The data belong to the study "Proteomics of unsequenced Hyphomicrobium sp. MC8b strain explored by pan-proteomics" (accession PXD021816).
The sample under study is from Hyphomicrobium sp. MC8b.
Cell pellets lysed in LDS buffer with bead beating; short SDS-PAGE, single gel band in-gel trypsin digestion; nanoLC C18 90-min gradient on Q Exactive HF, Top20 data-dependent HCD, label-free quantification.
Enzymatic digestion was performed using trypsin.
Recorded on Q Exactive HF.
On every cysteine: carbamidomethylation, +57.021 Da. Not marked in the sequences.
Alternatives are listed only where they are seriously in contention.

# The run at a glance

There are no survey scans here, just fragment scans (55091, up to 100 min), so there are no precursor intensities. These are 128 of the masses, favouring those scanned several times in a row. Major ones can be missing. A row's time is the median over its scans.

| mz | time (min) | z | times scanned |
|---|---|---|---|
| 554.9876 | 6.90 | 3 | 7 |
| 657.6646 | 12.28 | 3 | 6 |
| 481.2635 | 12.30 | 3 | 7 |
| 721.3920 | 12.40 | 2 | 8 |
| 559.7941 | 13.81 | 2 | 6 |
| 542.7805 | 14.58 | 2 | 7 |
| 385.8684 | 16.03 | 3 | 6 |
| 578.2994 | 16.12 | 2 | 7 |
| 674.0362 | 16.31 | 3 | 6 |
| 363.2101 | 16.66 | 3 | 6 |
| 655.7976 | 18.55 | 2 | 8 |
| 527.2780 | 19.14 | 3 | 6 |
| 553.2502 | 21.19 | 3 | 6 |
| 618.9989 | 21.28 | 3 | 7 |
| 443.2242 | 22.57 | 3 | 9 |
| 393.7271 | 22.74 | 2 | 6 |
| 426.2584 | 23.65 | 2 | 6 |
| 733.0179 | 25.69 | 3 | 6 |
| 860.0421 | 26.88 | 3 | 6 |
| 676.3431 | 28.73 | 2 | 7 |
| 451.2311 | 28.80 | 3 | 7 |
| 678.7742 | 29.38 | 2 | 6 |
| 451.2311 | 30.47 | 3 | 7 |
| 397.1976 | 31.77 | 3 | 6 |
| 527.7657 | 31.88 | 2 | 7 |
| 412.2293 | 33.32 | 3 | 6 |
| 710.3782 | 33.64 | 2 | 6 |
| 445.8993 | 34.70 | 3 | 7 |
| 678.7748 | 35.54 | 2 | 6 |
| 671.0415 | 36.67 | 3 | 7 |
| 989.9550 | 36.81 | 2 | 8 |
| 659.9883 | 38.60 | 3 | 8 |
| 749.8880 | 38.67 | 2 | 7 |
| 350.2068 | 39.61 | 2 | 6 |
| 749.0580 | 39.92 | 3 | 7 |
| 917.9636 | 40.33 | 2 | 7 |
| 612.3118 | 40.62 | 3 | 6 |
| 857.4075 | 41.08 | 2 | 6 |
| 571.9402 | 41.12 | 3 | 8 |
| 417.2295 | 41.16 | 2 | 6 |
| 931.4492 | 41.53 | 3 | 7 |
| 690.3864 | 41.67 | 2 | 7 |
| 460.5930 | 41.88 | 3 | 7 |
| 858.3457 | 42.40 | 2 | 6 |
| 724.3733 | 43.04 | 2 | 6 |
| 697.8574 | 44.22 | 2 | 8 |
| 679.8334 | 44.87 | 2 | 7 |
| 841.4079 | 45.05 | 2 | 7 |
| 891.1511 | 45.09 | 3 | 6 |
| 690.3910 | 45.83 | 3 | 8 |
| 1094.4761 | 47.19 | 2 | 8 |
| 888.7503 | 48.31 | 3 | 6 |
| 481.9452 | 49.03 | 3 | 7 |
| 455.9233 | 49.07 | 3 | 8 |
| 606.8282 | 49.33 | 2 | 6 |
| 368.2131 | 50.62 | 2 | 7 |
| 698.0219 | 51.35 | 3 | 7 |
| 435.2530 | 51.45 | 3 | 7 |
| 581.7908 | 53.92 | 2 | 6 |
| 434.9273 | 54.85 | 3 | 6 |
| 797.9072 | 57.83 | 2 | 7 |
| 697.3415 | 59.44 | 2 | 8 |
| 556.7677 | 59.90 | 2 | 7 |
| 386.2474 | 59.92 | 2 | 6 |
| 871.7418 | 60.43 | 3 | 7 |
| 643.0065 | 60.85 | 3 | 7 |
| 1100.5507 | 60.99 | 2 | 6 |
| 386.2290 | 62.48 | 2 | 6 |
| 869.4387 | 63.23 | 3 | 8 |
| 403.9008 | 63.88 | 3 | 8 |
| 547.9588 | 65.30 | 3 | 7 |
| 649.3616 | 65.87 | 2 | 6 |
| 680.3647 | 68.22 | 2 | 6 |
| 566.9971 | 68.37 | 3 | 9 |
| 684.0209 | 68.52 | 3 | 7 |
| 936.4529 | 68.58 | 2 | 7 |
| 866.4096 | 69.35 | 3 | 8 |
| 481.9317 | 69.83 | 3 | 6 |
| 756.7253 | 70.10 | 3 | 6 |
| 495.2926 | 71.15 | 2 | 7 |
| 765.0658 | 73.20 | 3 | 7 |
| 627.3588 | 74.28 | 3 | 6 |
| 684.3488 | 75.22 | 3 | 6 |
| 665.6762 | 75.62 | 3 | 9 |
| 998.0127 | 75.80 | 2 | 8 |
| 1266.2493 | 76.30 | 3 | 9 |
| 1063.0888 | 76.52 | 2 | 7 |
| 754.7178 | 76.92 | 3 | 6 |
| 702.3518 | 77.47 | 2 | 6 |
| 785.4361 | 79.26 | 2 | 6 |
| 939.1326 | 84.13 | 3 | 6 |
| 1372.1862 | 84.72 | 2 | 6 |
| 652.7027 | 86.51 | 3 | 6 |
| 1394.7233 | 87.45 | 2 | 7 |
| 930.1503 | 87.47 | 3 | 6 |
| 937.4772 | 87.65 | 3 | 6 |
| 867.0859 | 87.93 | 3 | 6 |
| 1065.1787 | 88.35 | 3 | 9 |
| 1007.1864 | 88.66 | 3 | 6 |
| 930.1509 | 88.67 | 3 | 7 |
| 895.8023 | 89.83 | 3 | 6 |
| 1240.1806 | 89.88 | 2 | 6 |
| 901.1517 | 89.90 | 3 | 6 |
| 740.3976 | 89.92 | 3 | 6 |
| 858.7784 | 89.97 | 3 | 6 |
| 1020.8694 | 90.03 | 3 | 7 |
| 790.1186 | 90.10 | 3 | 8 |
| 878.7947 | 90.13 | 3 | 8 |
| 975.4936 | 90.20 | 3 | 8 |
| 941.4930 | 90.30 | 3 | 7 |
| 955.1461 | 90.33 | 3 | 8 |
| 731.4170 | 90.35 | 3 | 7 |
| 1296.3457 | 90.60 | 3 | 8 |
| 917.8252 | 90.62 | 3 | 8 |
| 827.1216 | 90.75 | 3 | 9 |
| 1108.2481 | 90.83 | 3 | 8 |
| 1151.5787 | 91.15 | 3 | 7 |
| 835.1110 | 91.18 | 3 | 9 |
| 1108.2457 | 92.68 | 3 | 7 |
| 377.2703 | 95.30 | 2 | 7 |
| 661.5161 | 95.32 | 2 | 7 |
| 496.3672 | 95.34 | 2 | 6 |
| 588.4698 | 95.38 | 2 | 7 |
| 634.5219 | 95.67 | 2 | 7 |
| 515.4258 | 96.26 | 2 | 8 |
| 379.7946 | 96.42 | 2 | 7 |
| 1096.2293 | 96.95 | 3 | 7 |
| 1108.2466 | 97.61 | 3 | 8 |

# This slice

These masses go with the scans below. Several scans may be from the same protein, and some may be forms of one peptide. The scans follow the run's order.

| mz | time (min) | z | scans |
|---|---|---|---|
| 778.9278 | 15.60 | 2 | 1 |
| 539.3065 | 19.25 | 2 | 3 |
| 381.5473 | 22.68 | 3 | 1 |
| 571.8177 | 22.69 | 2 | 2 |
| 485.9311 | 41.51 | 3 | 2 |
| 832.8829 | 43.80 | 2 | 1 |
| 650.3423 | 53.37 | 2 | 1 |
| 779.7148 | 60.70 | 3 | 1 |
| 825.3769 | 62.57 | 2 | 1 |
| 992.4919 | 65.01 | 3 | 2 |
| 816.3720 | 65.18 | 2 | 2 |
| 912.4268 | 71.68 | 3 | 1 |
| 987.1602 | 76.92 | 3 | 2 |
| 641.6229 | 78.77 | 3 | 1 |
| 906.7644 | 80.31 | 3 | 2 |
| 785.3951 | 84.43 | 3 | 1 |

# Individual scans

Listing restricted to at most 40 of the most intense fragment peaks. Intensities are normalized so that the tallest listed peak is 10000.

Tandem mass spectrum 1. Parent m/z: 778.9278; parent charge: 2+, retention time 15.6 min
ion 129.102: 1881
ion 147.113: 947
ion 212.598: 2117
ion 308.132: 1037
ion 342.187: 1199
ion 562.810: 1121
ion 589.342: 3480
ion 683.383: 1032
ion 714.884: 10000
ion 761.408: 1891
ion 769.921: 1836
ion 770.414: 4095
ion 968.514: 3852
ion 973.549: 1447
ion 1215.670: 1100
Assignment: GQRELVIGDRQTGK 0.90
Labelled peaks:
ion 129.102: 1881 [y1-H2O]
ion 147.113: 947 [y1]
ion 212.598: 2117 [none]
ion 308.132: 1037 [none]
ion 342.187: 1199 [b3]
ion 562.810: 1121 [b10²⁺]
ion 589.342: 3480 [y5]
ion 683.383: 1032 [b6]
ion 714.884: 10000 [none]
ion 761.408: 1891 [none]
ion 769.921: 1836 [p-H2O²⁺]
ion 770.414: 4095 [p-NH3²⁺]
ion 968.514: 3852 [b9]
ion 973.549: 1447 [y9]
ion 1215.670: 1100 [y11]

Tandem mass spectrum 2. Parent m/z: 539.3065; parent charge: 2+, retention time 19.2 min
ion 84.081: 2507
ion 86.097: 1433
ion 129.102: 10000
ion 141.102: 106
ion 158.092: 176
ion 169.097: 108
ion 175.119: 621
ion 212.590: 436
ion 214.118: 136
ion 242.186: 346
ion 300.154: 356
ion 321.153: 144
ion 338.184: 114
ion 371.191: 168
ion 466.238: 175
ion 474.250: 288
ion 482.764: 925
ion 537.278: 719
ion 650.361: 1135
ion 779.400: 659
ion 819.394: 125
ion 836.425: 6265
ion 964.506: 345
Assignment: IKGELAQYR 0.99
Labelled peaks:
ion 84.081: 2507 [imm(K-NH3)]
ion 86.097: 1433 [imm(L/I)]
ion 129.102: 10000 [none]
ion 141.102: 106 [none]
ion 158.092: 176 [y1-NH3]
ion 169.097: 108 [none]
ion 175.119: 621 [y1]
ion 212.590: 436 [none]
ion 214.118: 136 [none]
ion 242.186: 346 [b2]
ion 300.154: 356 [int GEL]
ion 321.153: 144 [y2-NH3]
ion 338.184: 114 [y2]
ion 371.191: 168 [int GELA]
ion 466.238: 175 [y3]
ion 474.250: 288 [y8-NH3²⁺]
ion 482.764: 925 [y8²⁺]
ion 537.278: 719 [y4]
ion 650.361: 1135 [y5]
ion 779.400: 659 [y6]
ion 819.394: 125 [y7-NH3]
ion 836.425: 6265 [y7]
ion 964.506: 345 [y8]

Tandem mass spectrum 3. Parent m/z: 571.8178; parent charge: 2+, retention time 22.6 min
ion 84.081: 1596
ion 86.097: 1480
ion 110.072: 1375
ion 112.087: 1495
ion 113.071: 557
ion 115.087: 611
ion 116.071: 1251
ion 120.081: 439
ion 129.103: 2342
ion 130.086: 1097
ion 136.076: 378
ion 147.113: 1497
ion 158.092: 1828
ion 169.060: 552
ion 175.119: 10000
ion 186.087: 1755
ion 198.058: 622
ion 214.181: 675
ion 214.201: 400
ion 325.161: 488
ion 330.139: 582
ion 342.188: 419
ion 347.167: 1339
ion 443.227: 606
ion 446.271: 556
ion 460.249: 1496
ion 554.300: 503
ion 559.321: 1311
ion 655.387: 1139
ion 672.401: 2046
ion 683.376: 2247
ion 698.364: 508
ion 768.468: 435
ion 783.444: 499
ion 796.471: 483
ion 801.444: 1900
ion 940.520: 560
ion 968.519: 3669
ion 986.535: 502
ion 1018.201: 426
Against scan 1, the neutral mass is about 414.22 Da lighter. The peaks in common include that scan's b3, b6 and b9. Shifted by that mass: that scan's y5 to 175.12 (y1 here), y9 to 559.32 (y5 here), y11 to 801.44 (y7 here).
Assignment: GQRELVIGDR 0.99
Labelled peaks:
ion 84.081: 1596 [none]
ion 86.097: 1480 [imm(L/I)]
ion 110.072: 1375 [none]
ion 112.087: 1495 [imm(R-NH3)]
ion 113.071: 557 [none]
ion 115.087: 611 [none]
ion 116.071: 1251 [none]
ion 120.081: 439 [none]
ion 129.103: 2342 [none]
ion 130.086: 1097 [none]
ion 136.076: 378 [none]
ion 147.113: 1497 [none]
ion 158.092: 1828 [a2]
ion 169.060: 552 [b2-NH3]
ion 175.119: 10000 [y1]
ion 186.087: 1755 [b2]
ion 198.058: 622 [none]
ion 214.181: 675 [none]
ion 214.201: 400 [none]
ion 325.161: 488 [b3-NH3]
ion 330.139: 582 [y3-NH3]
ion 342.188: 419 [b3]
ion 347.167: 1339 [y3]
ion 443.227: 606 [y4-NH3]
ion 446.271: 556 [none]
ion 460.249: 1496 [y4]
ion 554.300: 503 [none]
ion 559.321: 1311 [y5]
ion 655.387: 1139 [y6-NH3]
ion 672.401: 2046 [y6]
ion 683.376: 2247 [b6]
ion 698.364: 508 [none]
ion 768.468: 435 [a7]
ion 783.444: 499 [y7-H2O]
ion 796.471: 483 [b7]
ion 801.444: 1900 [y7]
ion 940.520: 560 [y8-NH3]
ion 968.519: 3669 [b9]
ion 986.535: 502 [none]
ion 1018.201: 426 [none]

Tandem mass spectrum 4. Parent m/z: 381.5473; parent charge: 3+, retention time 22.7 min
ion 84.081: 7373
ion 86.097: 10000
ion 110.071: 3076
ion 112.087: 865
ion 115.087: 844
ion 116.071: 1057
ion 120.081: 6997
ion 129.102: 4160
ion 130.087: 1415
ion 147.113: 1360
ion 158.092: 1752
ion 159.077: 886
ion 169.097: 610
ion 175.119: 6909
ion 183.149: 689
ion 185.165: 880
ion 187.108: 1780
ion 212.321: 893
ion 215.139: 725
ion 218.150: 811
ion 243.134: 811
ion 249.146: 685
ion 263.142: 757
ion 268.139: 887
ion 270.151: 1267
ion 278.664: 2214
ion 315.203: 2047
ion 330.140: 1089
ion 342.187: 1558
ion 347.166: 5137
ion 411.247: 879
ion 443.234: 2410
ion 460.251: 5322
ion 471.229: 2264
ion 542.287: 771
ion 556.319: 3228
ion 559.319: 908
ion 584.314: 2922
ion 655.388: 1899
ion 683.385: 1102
The same neutral mass as scan 3, at another charge and at about the same time. Recurring here: that scan's b3, b6, y1, y3, y4 and y5.
Assignment: GQRELVIGDR 0.99
Labelled peaks:
ion 84.081: 7373 [none]
ion 86.097: 10000 [imm(L/I)]
ion 110.071: 3076 [none]
ion 112.087: 865 [imm(R-NH3)]
ion 115.087: 844 [none]
ion 116.071: 1057 [none]
ion 120.081: 6997 [none]
ion 129.102: 4160 [none]
ion 130.087: 1415 [none]
ion 147.113: 1360 [none]
ion 158.092: 1752 [a2]
ion 159.077: 886 [none]
ion 169.097: 610 [none]
ion 175.119: 6909 [y1]
ion 183.149: 689 [none]
ion 185.165: 880 [none]
ion 187.108: 1780 [none]
ion 212.321: 893 [none]
ion 215.139: 725 [int EL-CO]
ion 218.150: 811 [none]
ion 243.134: 811 [int EL]
ion 249.146: 685 [none]
ion 263.142: 757 [none]
ion 268.139: 887 [none]
ion 270.151: 1267 [none]
ion 278.664: 2214 [none]
ion 315.203: 2047 [none]
ion 330.140: 1089 [y3-NH3]
ion 342.187: 1558 [b3]
ion 347.166: 5137 [y3]
ion 411.247: 879 [none]
ion 443.234: 2410 [a4]
ion 460.251: 5322 [y4]
ion 471.229: 2264 [b4]
ion 542.287: 771 [y5-NH3]
ion 556.319: 3228 [a5]
ion 559.319: 908 [y5]
ion 584.314: 2922 [b5]
ion 655.388: 1899 [a6]
ion 683.385: 1102 [b6]

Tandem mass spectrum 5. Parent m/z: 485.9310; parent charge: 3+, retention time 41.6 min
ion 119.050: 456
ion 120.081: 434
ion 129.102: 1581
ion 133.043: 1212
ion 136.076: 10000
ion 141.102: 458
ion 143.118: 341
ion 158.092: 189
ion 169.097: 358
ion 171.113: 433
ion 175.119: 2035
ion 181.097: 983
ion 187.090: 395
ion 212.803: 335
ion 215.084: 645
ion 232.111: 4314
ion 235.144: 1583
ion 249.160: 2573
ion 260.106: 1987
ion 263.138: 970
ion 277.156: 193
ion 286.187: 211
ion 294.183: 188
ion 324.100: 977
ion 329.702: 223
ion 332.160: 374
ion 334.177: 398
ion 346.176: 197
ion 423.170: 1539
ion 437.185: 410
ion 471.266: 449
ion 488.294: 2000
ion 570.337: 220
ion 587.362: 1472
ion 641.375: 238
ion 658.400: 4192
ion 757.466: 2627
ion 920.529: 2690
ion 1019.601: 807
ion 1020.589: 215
Assignment: LYCVYVAVGQKR 0.99
Labelled peaks:
ion 119.050: 456 [none]
ion 120.081: 434 [none]
ion 129.102: 1581 [none]
ion 133.043: 1212 [imm(C(cam))]
ion 136.076: 10000 [imm(Y)]
ion 141.102: 458 [none]
ion 143.118: 341 [int VA-CO]
ion 158.092: 189 [y1-NH3]
ion 169.097: 358 [none]
ion 171.113: 433 [int VA]
ion 175.119: 2035 [y1]
ion 181.097: 983 [none]
ion 187.090: 395 [none]
ion 212.803: 335 [none]
ion 215.084: 645 [none]
ion 232.111: 4314 [int CV-CO]
ion 235.144: 1583 [int VY-CO]
ion 249.160: 2573 [a2]
ion 260.106: 1987 [int CV]
ion 263.138: 970 [int VY]
ion 277.156: 193 [b2]
ion 286.187: 211 [y2-NH3]
ion 294.183: 188 [y5²⁺]
ion 324.100: 977 [int YC]
ion 329.702: 223 [y6²⁺]
ion 332.160: 374 [none]
ion 334.177: 398 [int YVA]
ion 346.176: 197 [none]
ion 423.170: 1539 [int YCV]
ion 437.185: 410 [b3]
ion 471.266: 449 [y4-NH3]
ion 488.294: 2000 [y4]
ion 570.337: 220 [y5-NH3]
ion 587.362: 1472 [y5]
ion 641.375: 238 [y6-NH3]
ion 658.400: 4192 [y6]
ion 757.466: 2627 [y7]
ion 920.529: 2690 [y8]
ion 1019.601: 807 [y9]
ion 1020.589: 215 [none]

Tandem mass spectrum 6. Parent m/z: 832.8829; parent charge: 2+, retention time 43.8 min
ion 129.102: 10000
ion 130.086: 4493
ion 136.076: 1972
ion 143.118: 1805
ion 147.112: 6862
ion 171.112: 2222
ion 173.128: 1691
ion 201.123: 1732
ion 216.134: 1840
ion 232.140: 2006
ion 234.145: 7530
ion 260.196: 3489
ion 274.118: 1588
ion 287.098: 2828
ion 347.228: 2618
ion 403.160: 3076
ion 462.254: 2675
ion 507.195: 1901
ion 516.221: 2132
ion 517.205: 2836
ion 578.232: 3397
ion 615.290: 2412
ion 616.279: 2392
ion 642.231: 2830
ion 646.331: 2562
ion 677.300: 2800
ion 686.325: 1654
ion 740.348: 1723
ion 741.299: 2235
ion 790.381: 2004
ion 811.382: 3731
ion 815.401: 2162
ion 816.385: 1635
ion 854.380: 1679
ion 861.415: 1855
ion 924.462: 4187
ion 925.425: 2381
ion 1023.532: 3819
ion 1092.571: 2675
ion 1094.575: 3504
Assignment: DNGM[Oxidation]HAVIAYDDLSK 0.99
Labelled peaks:
ion 129.102: 10000 [y1-H2O]
ion 130.086: 4493 [y1-NH3]
ion 136.076: 1972 [imm(Y)]
ion 143.118: 1805 [int AV-CO]
ion 147.112: 6862 [y1]
ion 171.112: 2222 [int AV]
ion 173.128: 1691 [int LS-CO]
ion 201.123: 1732 [int LS]
ion 216.134: 1840 [y2-H2O]
ion 232.140: 2006 [none]
ion 234.145: 7530 [y2]
ion 260.196: 3489 [none]
ion 274.118: 1588 [none]
ion 287.098: 2828 [b3]
ion 347.228: 2618 [y3]
ion 403.160: 3076 [none]
ion 462.254: 2675 [y4]
ion 507.195: 1901 [b5-CH4SO]
ion 516.221: 2132 [none]
ion 517.205: 2836 [none]
ion 578.232: 3397 [b6-CH4SO]
ion 615.290: 2412 [none]
ion 616.279: 2392 [none]
ion 642.231: 2830 [b6]
ion 646.331: 2562 [none]
ion 677.300: 2800 [b7-CH4SO]
ion 686.325: 1654 [none]
ion 740.348: 1723 [y6]
ion 741.299: 2235 [b7]
ion 790.381: 2004 [b8-CH4SO]
ion 811.382: 3731 [y7]
ion 815.401: 2162 [none]
ion 816.385: 1635 [none]
ion 854.380: 1679 [b8]
ion 861.415: 1855 [b9-CH4SO]
ion 924.462: 4187 [y8]
ion 925.425: 2381 [b9]
ion 1023.532: 3819 [y9]
ion 1092.571: 2675 [none]
ion 1094.575: 3504 [y10]

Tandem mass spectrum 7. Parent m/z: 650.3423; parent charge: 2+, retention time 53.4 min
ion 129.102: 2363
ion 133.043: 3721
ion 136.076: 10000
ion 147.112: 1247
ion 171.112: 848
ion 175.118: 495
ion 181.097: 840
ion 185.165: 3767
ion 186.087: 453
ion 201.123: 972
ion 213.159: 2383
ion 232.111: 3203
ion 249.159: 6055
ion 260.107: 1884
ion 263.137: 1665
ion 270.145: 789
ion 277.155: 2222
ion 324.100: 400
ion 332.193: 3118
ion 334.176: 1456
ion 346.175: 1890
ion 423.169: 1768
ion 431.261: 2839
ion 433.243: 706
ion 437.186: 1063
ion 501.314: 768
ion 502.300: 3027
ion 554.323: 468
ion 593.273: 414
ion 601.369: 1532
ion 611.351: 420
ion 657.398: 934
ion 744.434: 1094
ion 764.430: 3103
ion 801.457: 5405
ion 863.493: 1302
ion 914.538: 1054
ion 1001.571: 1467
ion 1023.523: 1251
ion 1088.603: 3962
Relative to scan 5, the neutral mass is about 156.10 Da lighter. Recurring here: scan 5's b2 and b3. Shifted by that mass: that scan's y4 to 332.19 (y3 here), y5 to 431.26 (y4 here), y6 to 502.30 (y5 here), y7 to 601.37 (y6 here), y8 to 764.43 (y7 here).
Assignment: LYCVYVAVGQK 0.99
Labelled peaks:
ion 129.102: 2363 [y1-H2O]
ion 133.043: 3721 [imm(C(cam))]
ion 136.076: 10000 [imm(Y)]
ion 147.112: 1247 [y1]
ion 171.112: 848 [int VA]
ion 175.118: 495 [none]
ion 181.097: 840 [none]
ion 185.165: 3767 [none]
ion 186.087: 453 [int GQ]
ion 201.123: 972 [none]
ion 213.159: 2383 [none]
ion 232.111: 3203 [int CV-CO]
ion 249.159: 6055 [a2]
ion 260.107: 1884 [int CV]
ion 263.137: 1665 [int VY]
ion 270.145: 789 [none]
ion 277.155: 2222 [b2]
ion 324.100: 400 [int YC]
ion 332.193: 3118 [y3]
ion 334.176: 1456 [int YVA]
ion 346.175: 1890 [none]
ion 423.169: 1768 [int YCV]
ion 431.261: 2839 [y4]
ion 433.243: 706 [int VYVA]
ion 437.186: 1063 [b3]
ion 501.314: 768 [none]
ion 502.300: 3027 [y5]
ion 554.323: 468 [none]
ion 593.273: 414 [none]
ion 601.369: 1532 [y6]
ion 611.351: 420 [none]
ion 657.398: 934 [none]
ion 744.434: 1094 [none]
ion 764.430: 3103 [y7]
ion 801.457: 5405 [none]
ion 863.493: 1302 [y8]
ion 914.538: 1054 [none]
ion 1001.571: 1467 [none]
ion 1023.523: 1251 [y9]
ion 1088.603: 3962 [none]

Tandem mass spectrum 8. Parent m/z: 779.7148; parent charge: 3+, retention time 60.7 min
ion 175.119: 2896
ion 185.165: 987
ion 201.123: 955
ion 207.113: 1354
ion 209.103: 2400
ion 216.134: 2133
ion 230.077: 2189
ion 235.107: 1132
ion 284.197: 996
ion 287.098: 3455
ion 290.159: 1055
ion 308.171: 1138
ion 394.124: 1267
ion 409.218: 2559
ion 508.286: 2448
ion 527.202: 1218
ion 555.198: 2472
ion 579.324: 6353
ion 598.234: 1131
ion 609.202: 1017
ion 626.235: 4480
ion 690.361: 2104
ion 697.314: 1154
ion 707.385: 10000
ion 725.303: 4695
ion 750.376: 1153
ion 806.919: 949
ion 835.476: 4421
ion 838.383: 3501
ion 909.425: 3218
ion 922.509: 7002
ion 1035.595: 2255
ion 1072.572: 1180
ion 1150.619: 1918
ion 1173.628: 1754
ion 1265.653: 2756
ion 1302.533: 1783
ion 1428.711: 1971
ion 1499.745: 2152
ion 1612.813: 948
Assignment: DNGMHAVIAYDDLSKQAVAYR 0.99
Labelled peaks:
ion 175.119: 2896 [y1]
ion 185.165: 987 [none]
ion 201.123: 955 [int LS]
ion 207.113: 1354 [int AY-CO]
ion 209.103: 2400 [int HA]
ion 216.134: 2133 [int SK]
ion 230.077: 2189 [b2]
ion 235.107: 1132 [int AY]
ion 284.197: 996 [int AVI]
ion 287.098: 3455 [b3]
ion 290.159: 1055 [none]
ion 308.171: 1138 [int HAV]
ion 394.124: 1267 [int YDD]
ion 409.218: 2559 [y3]
ion 508.286: 2448 [y4]
ion 527.202: 1218 [a5]
ion 555.198: 2472 [b5]
ion 579.324: 6353 [y5]
ion 598.234: 1131 [none]
ion 609.202: 1017 [b6-NH3]
ion 626.235: 4480 [b6]
ion 690.361: 2104 [y6-NH3]
ion 697.314: 1154 [none]
ion 707.385: 10000 [y6]
ion 725.303: 4695 [b7]
ion 750.376: 1153 [y13²⁺]
ion 806.919: 949 [y14²⁺]
ion 835.476: 4421 [y7]
ion 838.383: 3501 [b8]
ion 909.425: 3218 [b9]
ion 922.509: 7002 [y8]
ion 1035.595: 2255 [y9]
ion 1072.572: 1180 [none]
ion 1150.619: 1918 [y10]
ion 1173.628: 1754 [none]
ion 1265.653: 2756 [y11]
ion 1302.533: 1783 [b12]
ion 1428.711: 1971 [y12]
ion 1499.745: 2152 [y13]
ion 1612.813: 948 [none]

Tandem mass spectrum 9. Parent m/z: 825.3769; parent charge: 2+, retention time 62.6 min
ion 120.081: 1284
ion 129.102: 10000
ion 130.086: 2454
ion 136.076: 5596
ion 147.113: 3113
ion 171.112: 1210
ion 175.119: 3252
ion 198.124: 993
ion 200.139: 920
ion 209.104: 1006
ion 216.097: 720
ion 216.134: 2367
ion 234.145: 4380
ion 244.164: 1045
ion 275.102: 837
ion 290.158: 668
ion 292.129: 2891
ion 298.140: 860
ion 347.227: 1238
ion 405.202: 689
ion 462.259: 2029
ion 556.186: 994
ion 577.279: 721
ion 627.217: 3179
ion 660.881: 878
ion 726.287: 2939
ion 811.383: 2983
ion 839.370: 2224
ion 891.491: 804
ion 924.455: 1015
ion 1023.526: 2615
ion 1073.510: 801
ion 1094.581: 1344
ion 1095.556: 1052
Relative to scan 6, this peptide measures about 15.01 Da lighter. Shared peaks include that scan's y1, y2, y3, y4, y7, y8, y9 and y10. Shifted by that mass: that scan's b6 to 627.22, b7 to 726.29, b8 to 839.37.
Assignment: DN[Deamidated]GMHAVIAYDDLSK 0.90
Labelled peaks:
ion 120.081: 1284 [none]
ion 129.102: 10000 [y1-H2O]
ion 130.086: 2454 [y1-NH3]
ion 136.076: 5596 [imm(Y)]
ion 147.113: 3113 [y1]
ion 171.112: 1210 [int AV]
ion 175.119: 3252 [none]
ion 198.124: 993 [none]
ion 200.139: 920 [none]
ion 209.104: 1006 [int HA]
ion 216.097: 720 [none]
ion 216.134: 2367 [y2-H2O]
ion 234.145: 4380 [y2]
ion 244.164: 1045 [none]
ion 275.102: 837 [none]
ion 290.158: 668 [none]
ion 292.129: 2891 [none]
ion 298.140: 860 [none]
ion 347.227: 1238 [y3]
ion 405.202: 689 [none]
ion 462.259: 2029 [y4]
ion 556.186: 994 [b5]
ion 577.279: 721 [y5]
ion 627.217: 3179 [b6]
ion 660.881: 878 [none]
ion 726.287: 2939 [b7]
ion 811.383: 2983 [y7]
ion 839.370: 2224 [b8]
ion 891.491: 804 [none]
ion 924.455: 1015 [y8]
ion 1023.526: 2615 [y9]
ion 1073.510: 801 [none]
ion 1094.581: 1344 [y10]
ion 1095.556: 1052 [none]

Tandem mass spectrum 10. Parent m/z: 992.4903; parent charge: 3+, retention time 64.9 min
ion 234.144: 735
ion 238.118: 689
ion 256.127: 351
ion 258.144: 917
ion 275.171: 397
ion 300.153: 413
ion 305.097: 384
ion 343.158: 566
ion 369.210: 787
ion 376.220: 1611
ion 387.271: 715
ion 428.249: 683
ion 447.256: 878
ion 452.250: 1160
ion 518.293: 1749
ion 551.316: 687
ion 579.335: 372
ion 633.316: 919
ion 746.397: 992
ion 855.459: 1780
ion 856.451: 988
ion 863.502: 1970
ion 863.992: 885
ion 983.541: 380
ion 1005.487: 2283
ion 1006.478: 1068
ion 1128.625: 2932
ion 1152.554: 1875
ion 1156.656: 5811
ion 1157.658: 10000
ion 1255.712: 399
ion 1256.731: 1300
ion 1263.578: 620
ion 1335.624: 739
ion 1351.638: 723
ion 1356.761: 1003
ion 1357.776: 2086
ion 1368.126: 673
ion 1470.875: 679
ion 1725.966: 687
Assignment: IKGELAQYREM[Oxidation]AAFAQFGSDLDAATQK 0.90
Labelled peaks:
ion 234.144: 735 [none]
ion 238.118: 689 [none]
ion 256.127: 351 [none]
ion 258.144: 917 [y2-NH3]
ion 275.171: 397 [y2]
ion 300.153: 413 [int GEL]
ion 305.097: 384 [none]
ion 343.158: 566 [none]
ion 369.210: 787 [none]
ion 376.220: 1611 [y3]
ion 387.271: 715 [none]
ion 428.249: 683 [b4]
ion 447.256: 878 [y4]
ion 452.250: 1160 [b8²⁺]
ion 518.293: 1749 [y5]
ion 551.316: 687 [none]
ion 579.335: 372 [none]
ion 633.316: 919 [y6]
ion 746.397: 992 [y7]
ion 855.459: 1780 [none]
ion 856.451: 988 [none]
ion 863.502: 1970 [none]
ion 863.992: 885 [none]
ion 983.541: 380 [none]
ion 1005.487: 2283 [y10]
ion 1006.478: 1068 [none]
ion 1128.625: 2932 [none]
ion 1152.554: 1875 [y11]
ion 1156.656: 5811 [none]
ion 1157.658: 10000 [none]
ion 1255.712: 399 [none]
ion 1256.731: 1300 [none]
ion 1263.578: 620 [y12-NH3]
ion 1335.624: 739 [none]
ion 1351.638: 723 [y13]
ion 1356.761: 1003 [none]
ion 1357.776: 2086 [none]
ion 1368.126: 673 [none]
ion 1470.875: 679 [none]
ion 1725.966: 687 [none]

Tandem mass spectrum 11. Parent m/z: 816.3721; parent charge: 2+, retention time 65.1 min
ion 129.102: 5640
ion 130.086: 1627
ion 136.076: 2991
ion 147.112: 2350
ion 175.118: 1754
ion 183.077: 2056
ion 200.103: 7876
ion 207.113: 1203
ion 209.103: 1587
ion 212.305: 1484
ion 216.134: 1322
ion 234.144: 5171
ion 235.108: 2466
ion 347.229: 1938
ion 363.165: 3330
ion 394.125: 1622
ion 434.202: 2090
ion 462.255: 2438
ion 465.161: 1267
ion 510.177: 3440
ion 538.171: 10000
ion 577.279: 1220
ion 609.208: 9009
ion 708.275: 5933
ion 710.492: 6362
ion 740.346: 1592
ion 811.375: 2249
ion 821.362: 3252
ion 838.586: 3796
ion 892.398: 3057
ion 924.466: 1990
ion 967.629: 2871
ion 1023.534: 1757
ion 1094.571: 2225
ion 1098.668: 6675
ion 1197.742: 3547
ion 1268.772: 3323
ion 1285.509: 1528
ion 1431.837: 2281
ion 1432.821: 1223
Against scan 9, this peptide measures about 18.01 Da lighter. The peaks in common include that scan's y2, y3, y4, y5, y7, y8, y9 and y10. Moved by the same mass: that scan's b5 to 538.17, b6 to 609.21, b7 to 708.28, b8 to 821.36.
Assignment: DN[Ammonia-loss]GMHAVIAYDDLSK 0.65
Labelled peaks:
ion 129.102: 5640 [y1-H2O]
ion 130.086: 1627 [y1-NH3]
ion 136.076: 2991 [imm(Y)]
ion 147.112: 2350 [y1]
ion 175.118: 1754 [none]
ion 183.077: 2056 [none]
ion 200.103: 7876 [none]
ion 207.113: 1203 [int AY-CO]
ion 209.103: 1587 [int HA]
ion 212.305: 1484 [none]
ion 216.134: 1322 [y2-H2O]
ion 234.144: 5171 [y2]
ion 235.108: 2466 [int AY]
ion 347.229: 1938 [y3]
ion 363.165: 3330 [none]
ion 394.125: 1622 [int YDD]
ion 434.202: 2090 [none]
ion 462.255: 2438 [y4]
ion 465.161: 1267 [int AYDD]
ion 510.177: 3440 [a5]
ion 538.171: 10000 [b5]
ion 577.279: 1220 [y5]
ion 609.208: 9009 [b6]
ion 708.275: 5933 [b7]
ion 710.492: 6362 [none]
ion 740.346: 1592 [y6]
ion 811.375: 2249 [y7]
ion 821.362: 3252 [b8]
ion 838.586: 3796 [none]
ion 892.398: 3057 [b9]
ion 924.466: 1990 [y8]
ion 967.629: 2871 [none]
ion 1023.534: 1757 [y9]
ion 1094.571: 2225 [y10]
ion 1098.668: 6675 [none]
ion 1197.742: 3547 [none]
ion 1268.772: 3323 [none]
ion 1285.509: 1528 [b12]
ion 1431.837: 2281 [none]
ion 1432.821: 1223 [none]

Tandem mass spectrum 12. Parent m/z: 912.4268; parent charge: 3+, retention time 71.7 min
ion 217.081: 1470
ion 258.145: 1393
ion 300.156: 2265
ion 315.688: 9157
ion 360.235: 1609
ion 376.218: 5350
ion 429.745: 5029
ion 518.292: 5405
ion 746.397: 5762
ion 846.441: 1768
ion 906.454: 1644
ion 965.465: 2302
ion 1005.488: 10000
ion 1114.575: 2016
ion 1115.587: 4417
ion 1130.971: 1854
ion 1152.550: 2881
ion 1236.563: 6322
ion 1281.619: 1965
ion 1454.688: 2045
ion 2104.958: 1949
Against scan 10, the neutral mass is about 240.19 Da lighter. Recurring here: scan 10's y3, y5, y7, y10 and y11.
Assignment: GELAQYREM[Oxidation]AAFAQ[Deamidated]FGSDLDAATQK 0.55; or GELAQYREM[Oxidation]AAFAQFGSDLDAATQK picked at isotope +1 0.30
Labelled peaks (first sequence):
ion 217.081: 1470 [none]
ion 258.145: 1393 [y2-NH3]
ion 300.156: 2265 [b3]
ion 315.688: 9157 [none]
ion 360.235: 1609 [none]
ion 376.218: 5350 [y3]
ion 429.745: 5029 [none]
ion 518.292: 5405 [y5]
ion 746.397: 5762 [y7]
ion 846.441: 1768 [none]
ion 906.454: 1644 [none]
ion 965.465: 2302 [none]
ion 1005.488: 10000 [y10]
ion 1114.575: 2016 [none]
ion 1115.587: 4417 [none]
ion 1130.971: 1854 [none]
ion 1152.550: 2881 [y11]
ion 1236.563: 6322 [b11]
ion 1281.619: 1965 [y12]
ion 1454.688: 2045 [b13]
ion 2104.958: 1949 [none]

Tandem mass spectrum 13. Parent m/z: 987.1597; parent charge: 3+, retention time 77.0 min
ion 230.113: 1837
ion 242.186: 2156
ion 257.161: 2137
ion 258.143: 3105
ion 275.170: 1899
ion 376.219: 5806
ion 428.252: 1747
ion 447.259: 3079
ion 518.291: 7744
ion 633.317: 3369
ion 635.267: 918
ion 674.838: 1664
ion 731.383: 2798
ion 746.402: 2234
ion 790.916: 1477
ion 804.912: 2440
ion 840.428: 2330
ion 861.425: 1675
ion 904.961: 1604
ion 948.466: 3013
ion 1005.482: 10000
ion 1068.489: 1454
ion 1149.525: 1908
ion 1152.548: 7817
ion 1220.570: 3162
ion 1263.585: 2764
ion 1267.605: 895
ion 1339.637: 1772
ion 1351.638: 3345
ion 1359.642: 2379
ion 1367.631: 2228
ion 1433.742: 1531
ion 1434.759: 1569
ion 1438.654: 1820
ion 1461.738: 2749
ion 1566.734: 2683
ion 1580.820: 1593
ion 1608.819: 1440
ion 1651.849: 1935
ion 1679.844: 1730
Relative to scan 10, the neutral mass is about 15.99 Da lighter. Recurring here: scan 10's y3, y4, y5, y6, y7, y10, y11 and y13.
Assignment: IKGELAQYREMAAFAQFGSDLDAATQK 0.99
Labelled peaks:
ion 230.113: 1837 [int TQ]
ion 242.186: 2156 [b2]
ion 257.161: 2137 [y2-H2O]
ion 258.143: 3105 [y2-NH3]
ion 275.170: 1899 [y2]
ion 376.219: 5806 [y3]
ion 428.252: 1747 [b4]
ion 447.259: 3079 [y4]
ion 518.291: 7744 [y5]
ion 633.317: 3369 [y6]
ion 635.267: 918 [none]
ion 674.838: 1664 [none]
ion 731.383: 2798 [b13²⁺]
ion 746.402: 2234 [y7]
ion 790.916: 1477 [none]
ion 804.912: 2440 [b14²⁺]
ion 840.428: 2330 [b15²⁺]
ion 861.425: 1675 [y8]
ion 904.961: 1604 [none]
ion 948.466: 3013 [y9]
ion 1005.482: 10000 [y10]
ion 1068.489: 1454 [none]
ion 1149.525: 1908 [none]
ion 1152.548: 7817 [y11]
ion 1220.570: 3162 [none]
ion 1263.585: 2764 [y12-NH3]
ion 1267.605: 895 [none]
ion 1339.637: 1772 [none]
ion 1351.638: 3345 [y13]
ion 1359.642: 2379 [y25²⁺]
ion 1367.631: 2228 [none]
ion 1433.742: 1531 [none]
ion 1434.759: 1569 [none]
ion 1438.654: 1820 [none]
ion 1461.738: 2749 [b13]
ion 1566.734: 2683 [none]
ion 1580.820: 1593 [a14]
ion 1608.819: 1440 [b14]
ion 1651.849: 1935 [a15]
ion 1679.844: 1730 [b15]

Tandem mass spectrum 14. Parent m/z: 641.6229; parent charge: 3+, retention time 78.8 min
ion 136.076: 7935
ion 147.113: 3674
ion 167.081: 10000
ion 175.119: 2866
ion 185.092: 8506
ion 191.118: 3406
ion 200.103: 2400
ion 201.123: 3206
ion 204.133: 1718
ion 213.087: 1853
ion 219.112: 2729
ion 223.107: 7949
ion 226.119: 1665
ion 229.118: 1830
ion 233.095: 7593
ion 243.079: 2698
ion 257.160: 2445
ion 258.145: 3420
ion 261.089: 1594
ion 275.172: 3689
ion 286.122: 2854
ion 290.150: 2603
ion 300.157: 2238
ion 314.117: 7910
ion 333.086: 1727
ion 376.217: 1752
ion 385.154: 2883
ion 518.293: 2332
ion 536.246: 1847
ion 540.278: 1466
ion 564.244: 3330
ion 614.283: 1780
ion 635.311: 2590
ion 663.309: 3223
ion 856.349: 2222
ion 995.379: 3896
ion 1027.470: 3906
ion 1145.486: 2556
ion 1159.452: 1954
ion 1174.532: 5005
Assignment: EMAAFAQFGSDLDAATQK + a sodium ion in place of a proton (+21.982 Da) (site open) 0.40
Labelled peaks:
ion 136.076: 7935 [none]
ion 147.113: 3674 [y1]
ion 167.081: 10000 [none]
ion 175.119: 2866 [none]
ion 185.092: 8506 [none]
ion 191.118: 3406 [none]
ion 200.103: 2400 [none]
ion 201.123: 3206 [none]
ion 204.133: 1718 [none]
ion 213.087: 1853 [none]
ion 219.112: 2729 [none]
ion 223.107: 7949 [none]
ion 226.119: 1665 [none]
ion 229.118: 1830 [none]
ion 233.095: 7593 [a2]
ion 243.079: 2698 [b2-H2O]
ion 257.160: 2445 [y2-H2O]
ion 258.145: 3420 [y2-NH3]
ion 261.089: 1594 [b2]
ion 275.172: 3689 [y2]
ion 286.122: 2854 [none]
ion 290.150: 2603 [int AAF]
ion 300.157: 2238 [int LDA]
ion 314.117: 7910 [b3-H2O]
ion 333.086: 1727 [none]
ion 376.217: 1752 [y3]
ion 385.154: 2883 [b4-H2O]
ion 518.293: 2332 [y5]
ion 536.246: 1847 [none]
ion 540.278: 1466 [none]
ion 564.244: 3330 [none]
ion 614.283: 1780 [none]
ion 635.311: 2590 [none]
ion 663.309: 3223 [none]
ion 856.349: 2222 [none]
ion 995.379: 3896 [none]
ion 1027.470: 3906 [y10]
ion 1145.486: 2556 [none]
ion 1159.452: 1954 [b11-H2O]
ion 1174.532: 5005 [y11]

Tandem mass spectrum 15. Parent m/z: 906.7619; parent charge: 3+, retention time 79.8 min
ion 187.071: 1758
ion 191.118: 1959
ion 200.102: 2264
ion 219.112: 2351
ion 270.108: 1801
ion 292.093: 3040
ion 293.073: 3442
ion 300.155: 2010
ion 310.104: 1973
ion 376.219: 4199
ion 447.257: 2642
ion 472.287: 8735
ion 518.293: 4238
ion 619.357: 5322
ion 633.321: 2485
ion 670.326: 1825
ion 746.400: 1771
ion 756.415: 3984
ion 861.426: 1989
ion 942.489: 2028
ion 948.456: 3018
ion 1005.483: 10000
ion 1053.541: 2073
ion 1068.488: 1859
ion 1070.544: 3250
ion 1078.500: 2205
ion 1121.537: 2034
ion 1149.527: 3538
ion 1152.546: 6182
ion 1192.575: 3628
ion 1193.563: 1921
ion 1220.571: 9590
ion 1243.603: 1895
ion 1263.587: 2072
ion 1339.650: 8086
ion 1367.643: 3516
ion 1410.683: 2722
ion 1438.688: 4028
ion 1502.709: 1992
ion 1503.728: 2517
Compared with scan 13, this peptide measures about 241.19 Da lighter. Recurring here: that scan's y4, y5, y6, y7, y8, y9, y10 and y11. Moved by the same mass: that scan's b13 to 1220.57 (b11 here), b14 to 1367.64 (b12 here).
Assignment: GELAQYREMAAFAQFGSDLDAATQK 0.99
Labelled peaks:
ion 187.071: 1758 [b2]
ion 191.118: 1959 [int AF-CO]
ion 200.102: 2264 [int AQ]
ion 219.112: 2351 [int AF]
ion 270.108: 1801 [none]
ion 292.093: 3040 [none]
ion 293.073: 3442 [none]
ion 300.155: 2010 [b3]
ion 310.104: 1973 [none]
ion 376.219: 4199 [y3]
ion 447.257: 2642 [y4]
ion 472.287: 8735 [none]
ion 518.293: 4238 [y5]
ion 619.357: 5322 [none]
ion 633.321: 2485 [y6]
ion 670.326: 1825 [none]
ion 746.400: 1771 [y7]
ion 756.415: 3984 [none]
ion 861.426: 1989 [y8]
ion 942.489: 2028 [none]
ion 948.456: 3018 [y9]
ion 1005.483: 10000 [y10]
ion 1053.541: 2073 [none]
ion 1068.488: 1859 [none]
ion 1070.544: 3250 [none]
ion 1078.500: 2205 [b9]
ion 1121.537: 2034 [a10]
ion 1149.527: 3538 [b10]
ion 1152.546: 6182 [y11]
ion 1192.575: 3628 [a11]
ion 1193.563: 1921 [none]
ion 1220.571: 9590 [b11]
ion 1243.603: 1895 [none]
ion 1263.587: 2072 [y12-NH3]
ion 1339.650: 8086 [a12]
ion 1367.643: 3516 [b12]
ion 1410.683: 2722 [a13]
ion 1438.688: 4028 [b13]
ion 1502.709: 1992 [none]
ion 1503.728: 2517 [none]

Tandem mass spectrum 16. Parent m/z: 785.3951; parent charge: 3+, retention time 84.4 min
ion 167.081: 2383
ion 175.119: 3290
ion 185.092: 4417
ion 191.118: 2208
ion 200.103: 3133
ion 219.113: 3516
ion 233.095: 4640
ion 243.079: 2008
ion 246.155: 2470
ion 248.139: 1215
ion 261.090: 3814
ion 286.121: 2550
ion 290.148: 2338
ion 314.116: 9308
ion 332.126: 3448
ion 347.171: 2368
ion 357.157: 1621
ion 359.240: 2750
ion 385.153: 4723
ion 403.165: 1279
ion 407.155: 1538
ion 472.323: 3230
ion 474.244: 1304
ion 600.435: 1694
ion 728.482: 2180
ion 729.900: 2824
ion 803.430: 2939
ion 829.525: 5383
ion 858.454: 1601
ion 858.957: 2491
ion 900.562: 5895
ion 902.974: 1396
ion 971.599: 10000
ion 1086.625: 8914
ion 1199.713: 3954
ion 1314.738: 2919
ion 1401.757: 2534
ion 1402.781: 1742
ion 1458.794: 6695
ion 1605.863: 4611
Assignment: EMAAFAQFGSDLDAATQKLLAR 0.99
Labelled peaks:
ion 167.081: 2383 [none]
ion 175.119: 3290 [y1]
ion 185.092: 4417 [none]
ion 191.118: 2208 [int AF-CO]
ion 200.103: 3133 [int AQ]
ion 219.113: 3516 [int AF]
ion 233.095: 4640 [a2]
ion 243.079: 2008 [b2-H2O]
ion 246.155: 2470 [y2]
ion 248.139: 1215 [none]
ion 261.090: 3814 [b2]
ion 286.121: 2550 [none]
ion 290.148: 2338 [int AAF]
ion 314.116: 9308 [b3-H2O]
ion 332.126: 3448 [b3]
ion 347.171: 2368 [int FAQ]
ion 357.157: 1621 [none]
ion 359.240: 2750 [y3]
ion 385.153: 4723 [b4-H2O]
ion 403.165: 1279 [b4]
ion 407.155: 1538 [int FGSD]
ion 472.323: 3230 [y4]
ion 474.244: 1304 [none]
ion 600.435: 1694 [none]
ion 728.482: 2180 [y6]
ion 729.900: 2824 [y14²⁺]
ion 803.430: 2939 [y15²⁺]
ion 829.525: 5383 [y7]
ion 858.454: 1601 [y16-H2O²⁺]
ion 858.957: 2491 [y16-NH3²⁺]
ion 900.562: 5895 [y8]
ion 902.974: 1396 [y17²⁺]
ion 971.599: 10000 [y9]
ion 1086.625: 8914 [y10]
ion 1199.713: 3954 [y11]
ion 1314.738: 2919 [y12]
ion 1401.757: 2534 [y13]
ion 1402.781: 1742 [none]
ion 1458.794: 6695 [y14]
ion 1605.863: 4611 [y15]

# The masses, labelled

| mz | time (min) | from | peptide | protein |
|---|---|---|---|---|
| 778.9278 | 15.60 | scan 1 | GQRELVIGDRQTGK | atpA |
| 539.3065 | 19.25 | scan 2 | IKGELAQYR | atpA |
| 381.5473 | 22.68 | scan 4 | GQRELVIGDR | atpA |
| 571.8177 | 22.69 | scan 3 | GQRELVIGDR | atpA |
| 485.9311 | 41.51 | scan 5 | LYCVYVAVGQKR | atpA |
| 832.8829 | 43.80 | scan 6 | DNGM[Oxidation]HAVIAYDDLSK | atpA |
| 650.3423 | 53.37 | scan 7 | LYCVYVAVGQK | atpA |
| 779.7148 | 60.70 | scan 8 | DNGMHAVIAYDDLSKQAVAYR | atpA |
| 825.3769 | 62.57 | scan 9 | DN[Deamidated]GMHAVIAYDDLSK | atpA |
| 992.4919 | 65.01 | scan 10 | IKGELAQYREM[Oxidation]AAFAQFGSDLDAATQK | atpA |
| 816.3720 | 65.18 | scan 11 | DN[Ammonia-loss]GMHAVIAYDDLSK (uncertain) | atpA, if the peptide is right |
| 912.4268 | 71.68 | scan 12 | GELAQYREM[Oxidation]AAFAQ[Deamidated]FGSDLDAATQK (uncertain) | atpA |
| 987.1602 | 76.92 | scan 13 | IKGELAQYREMAAFAQFGSDLDAATQK | atpA |
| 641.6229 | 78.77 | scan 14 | EMAAFAQFGSDLDAATQK, carrying a sodium ion in place of a proton (+21.982 Da) at an undetermined site (only a guess) | atpA, if the peptide is right |
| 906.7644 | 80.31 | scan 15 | GELAQYREMAAFAQFGSDLDAATQK | atpA |
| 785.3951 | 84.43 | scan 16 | EMAAFAQFGSDLDAATQKLLAR | atpA |

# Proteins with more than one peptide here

- Scans 1, 2, 3, 4, 5, 6, 7, 8, 9, 10, 12, 13, 15 and 16: 10 peptides of ATP synthase subunit alpha (atpA, N0BI75, Hyphomicrobium denitrificans). These scans cover residues 162-175, 199-210, 259-279 and 390-420 of its 509 residues. Scans 11 and 14 may belong here too.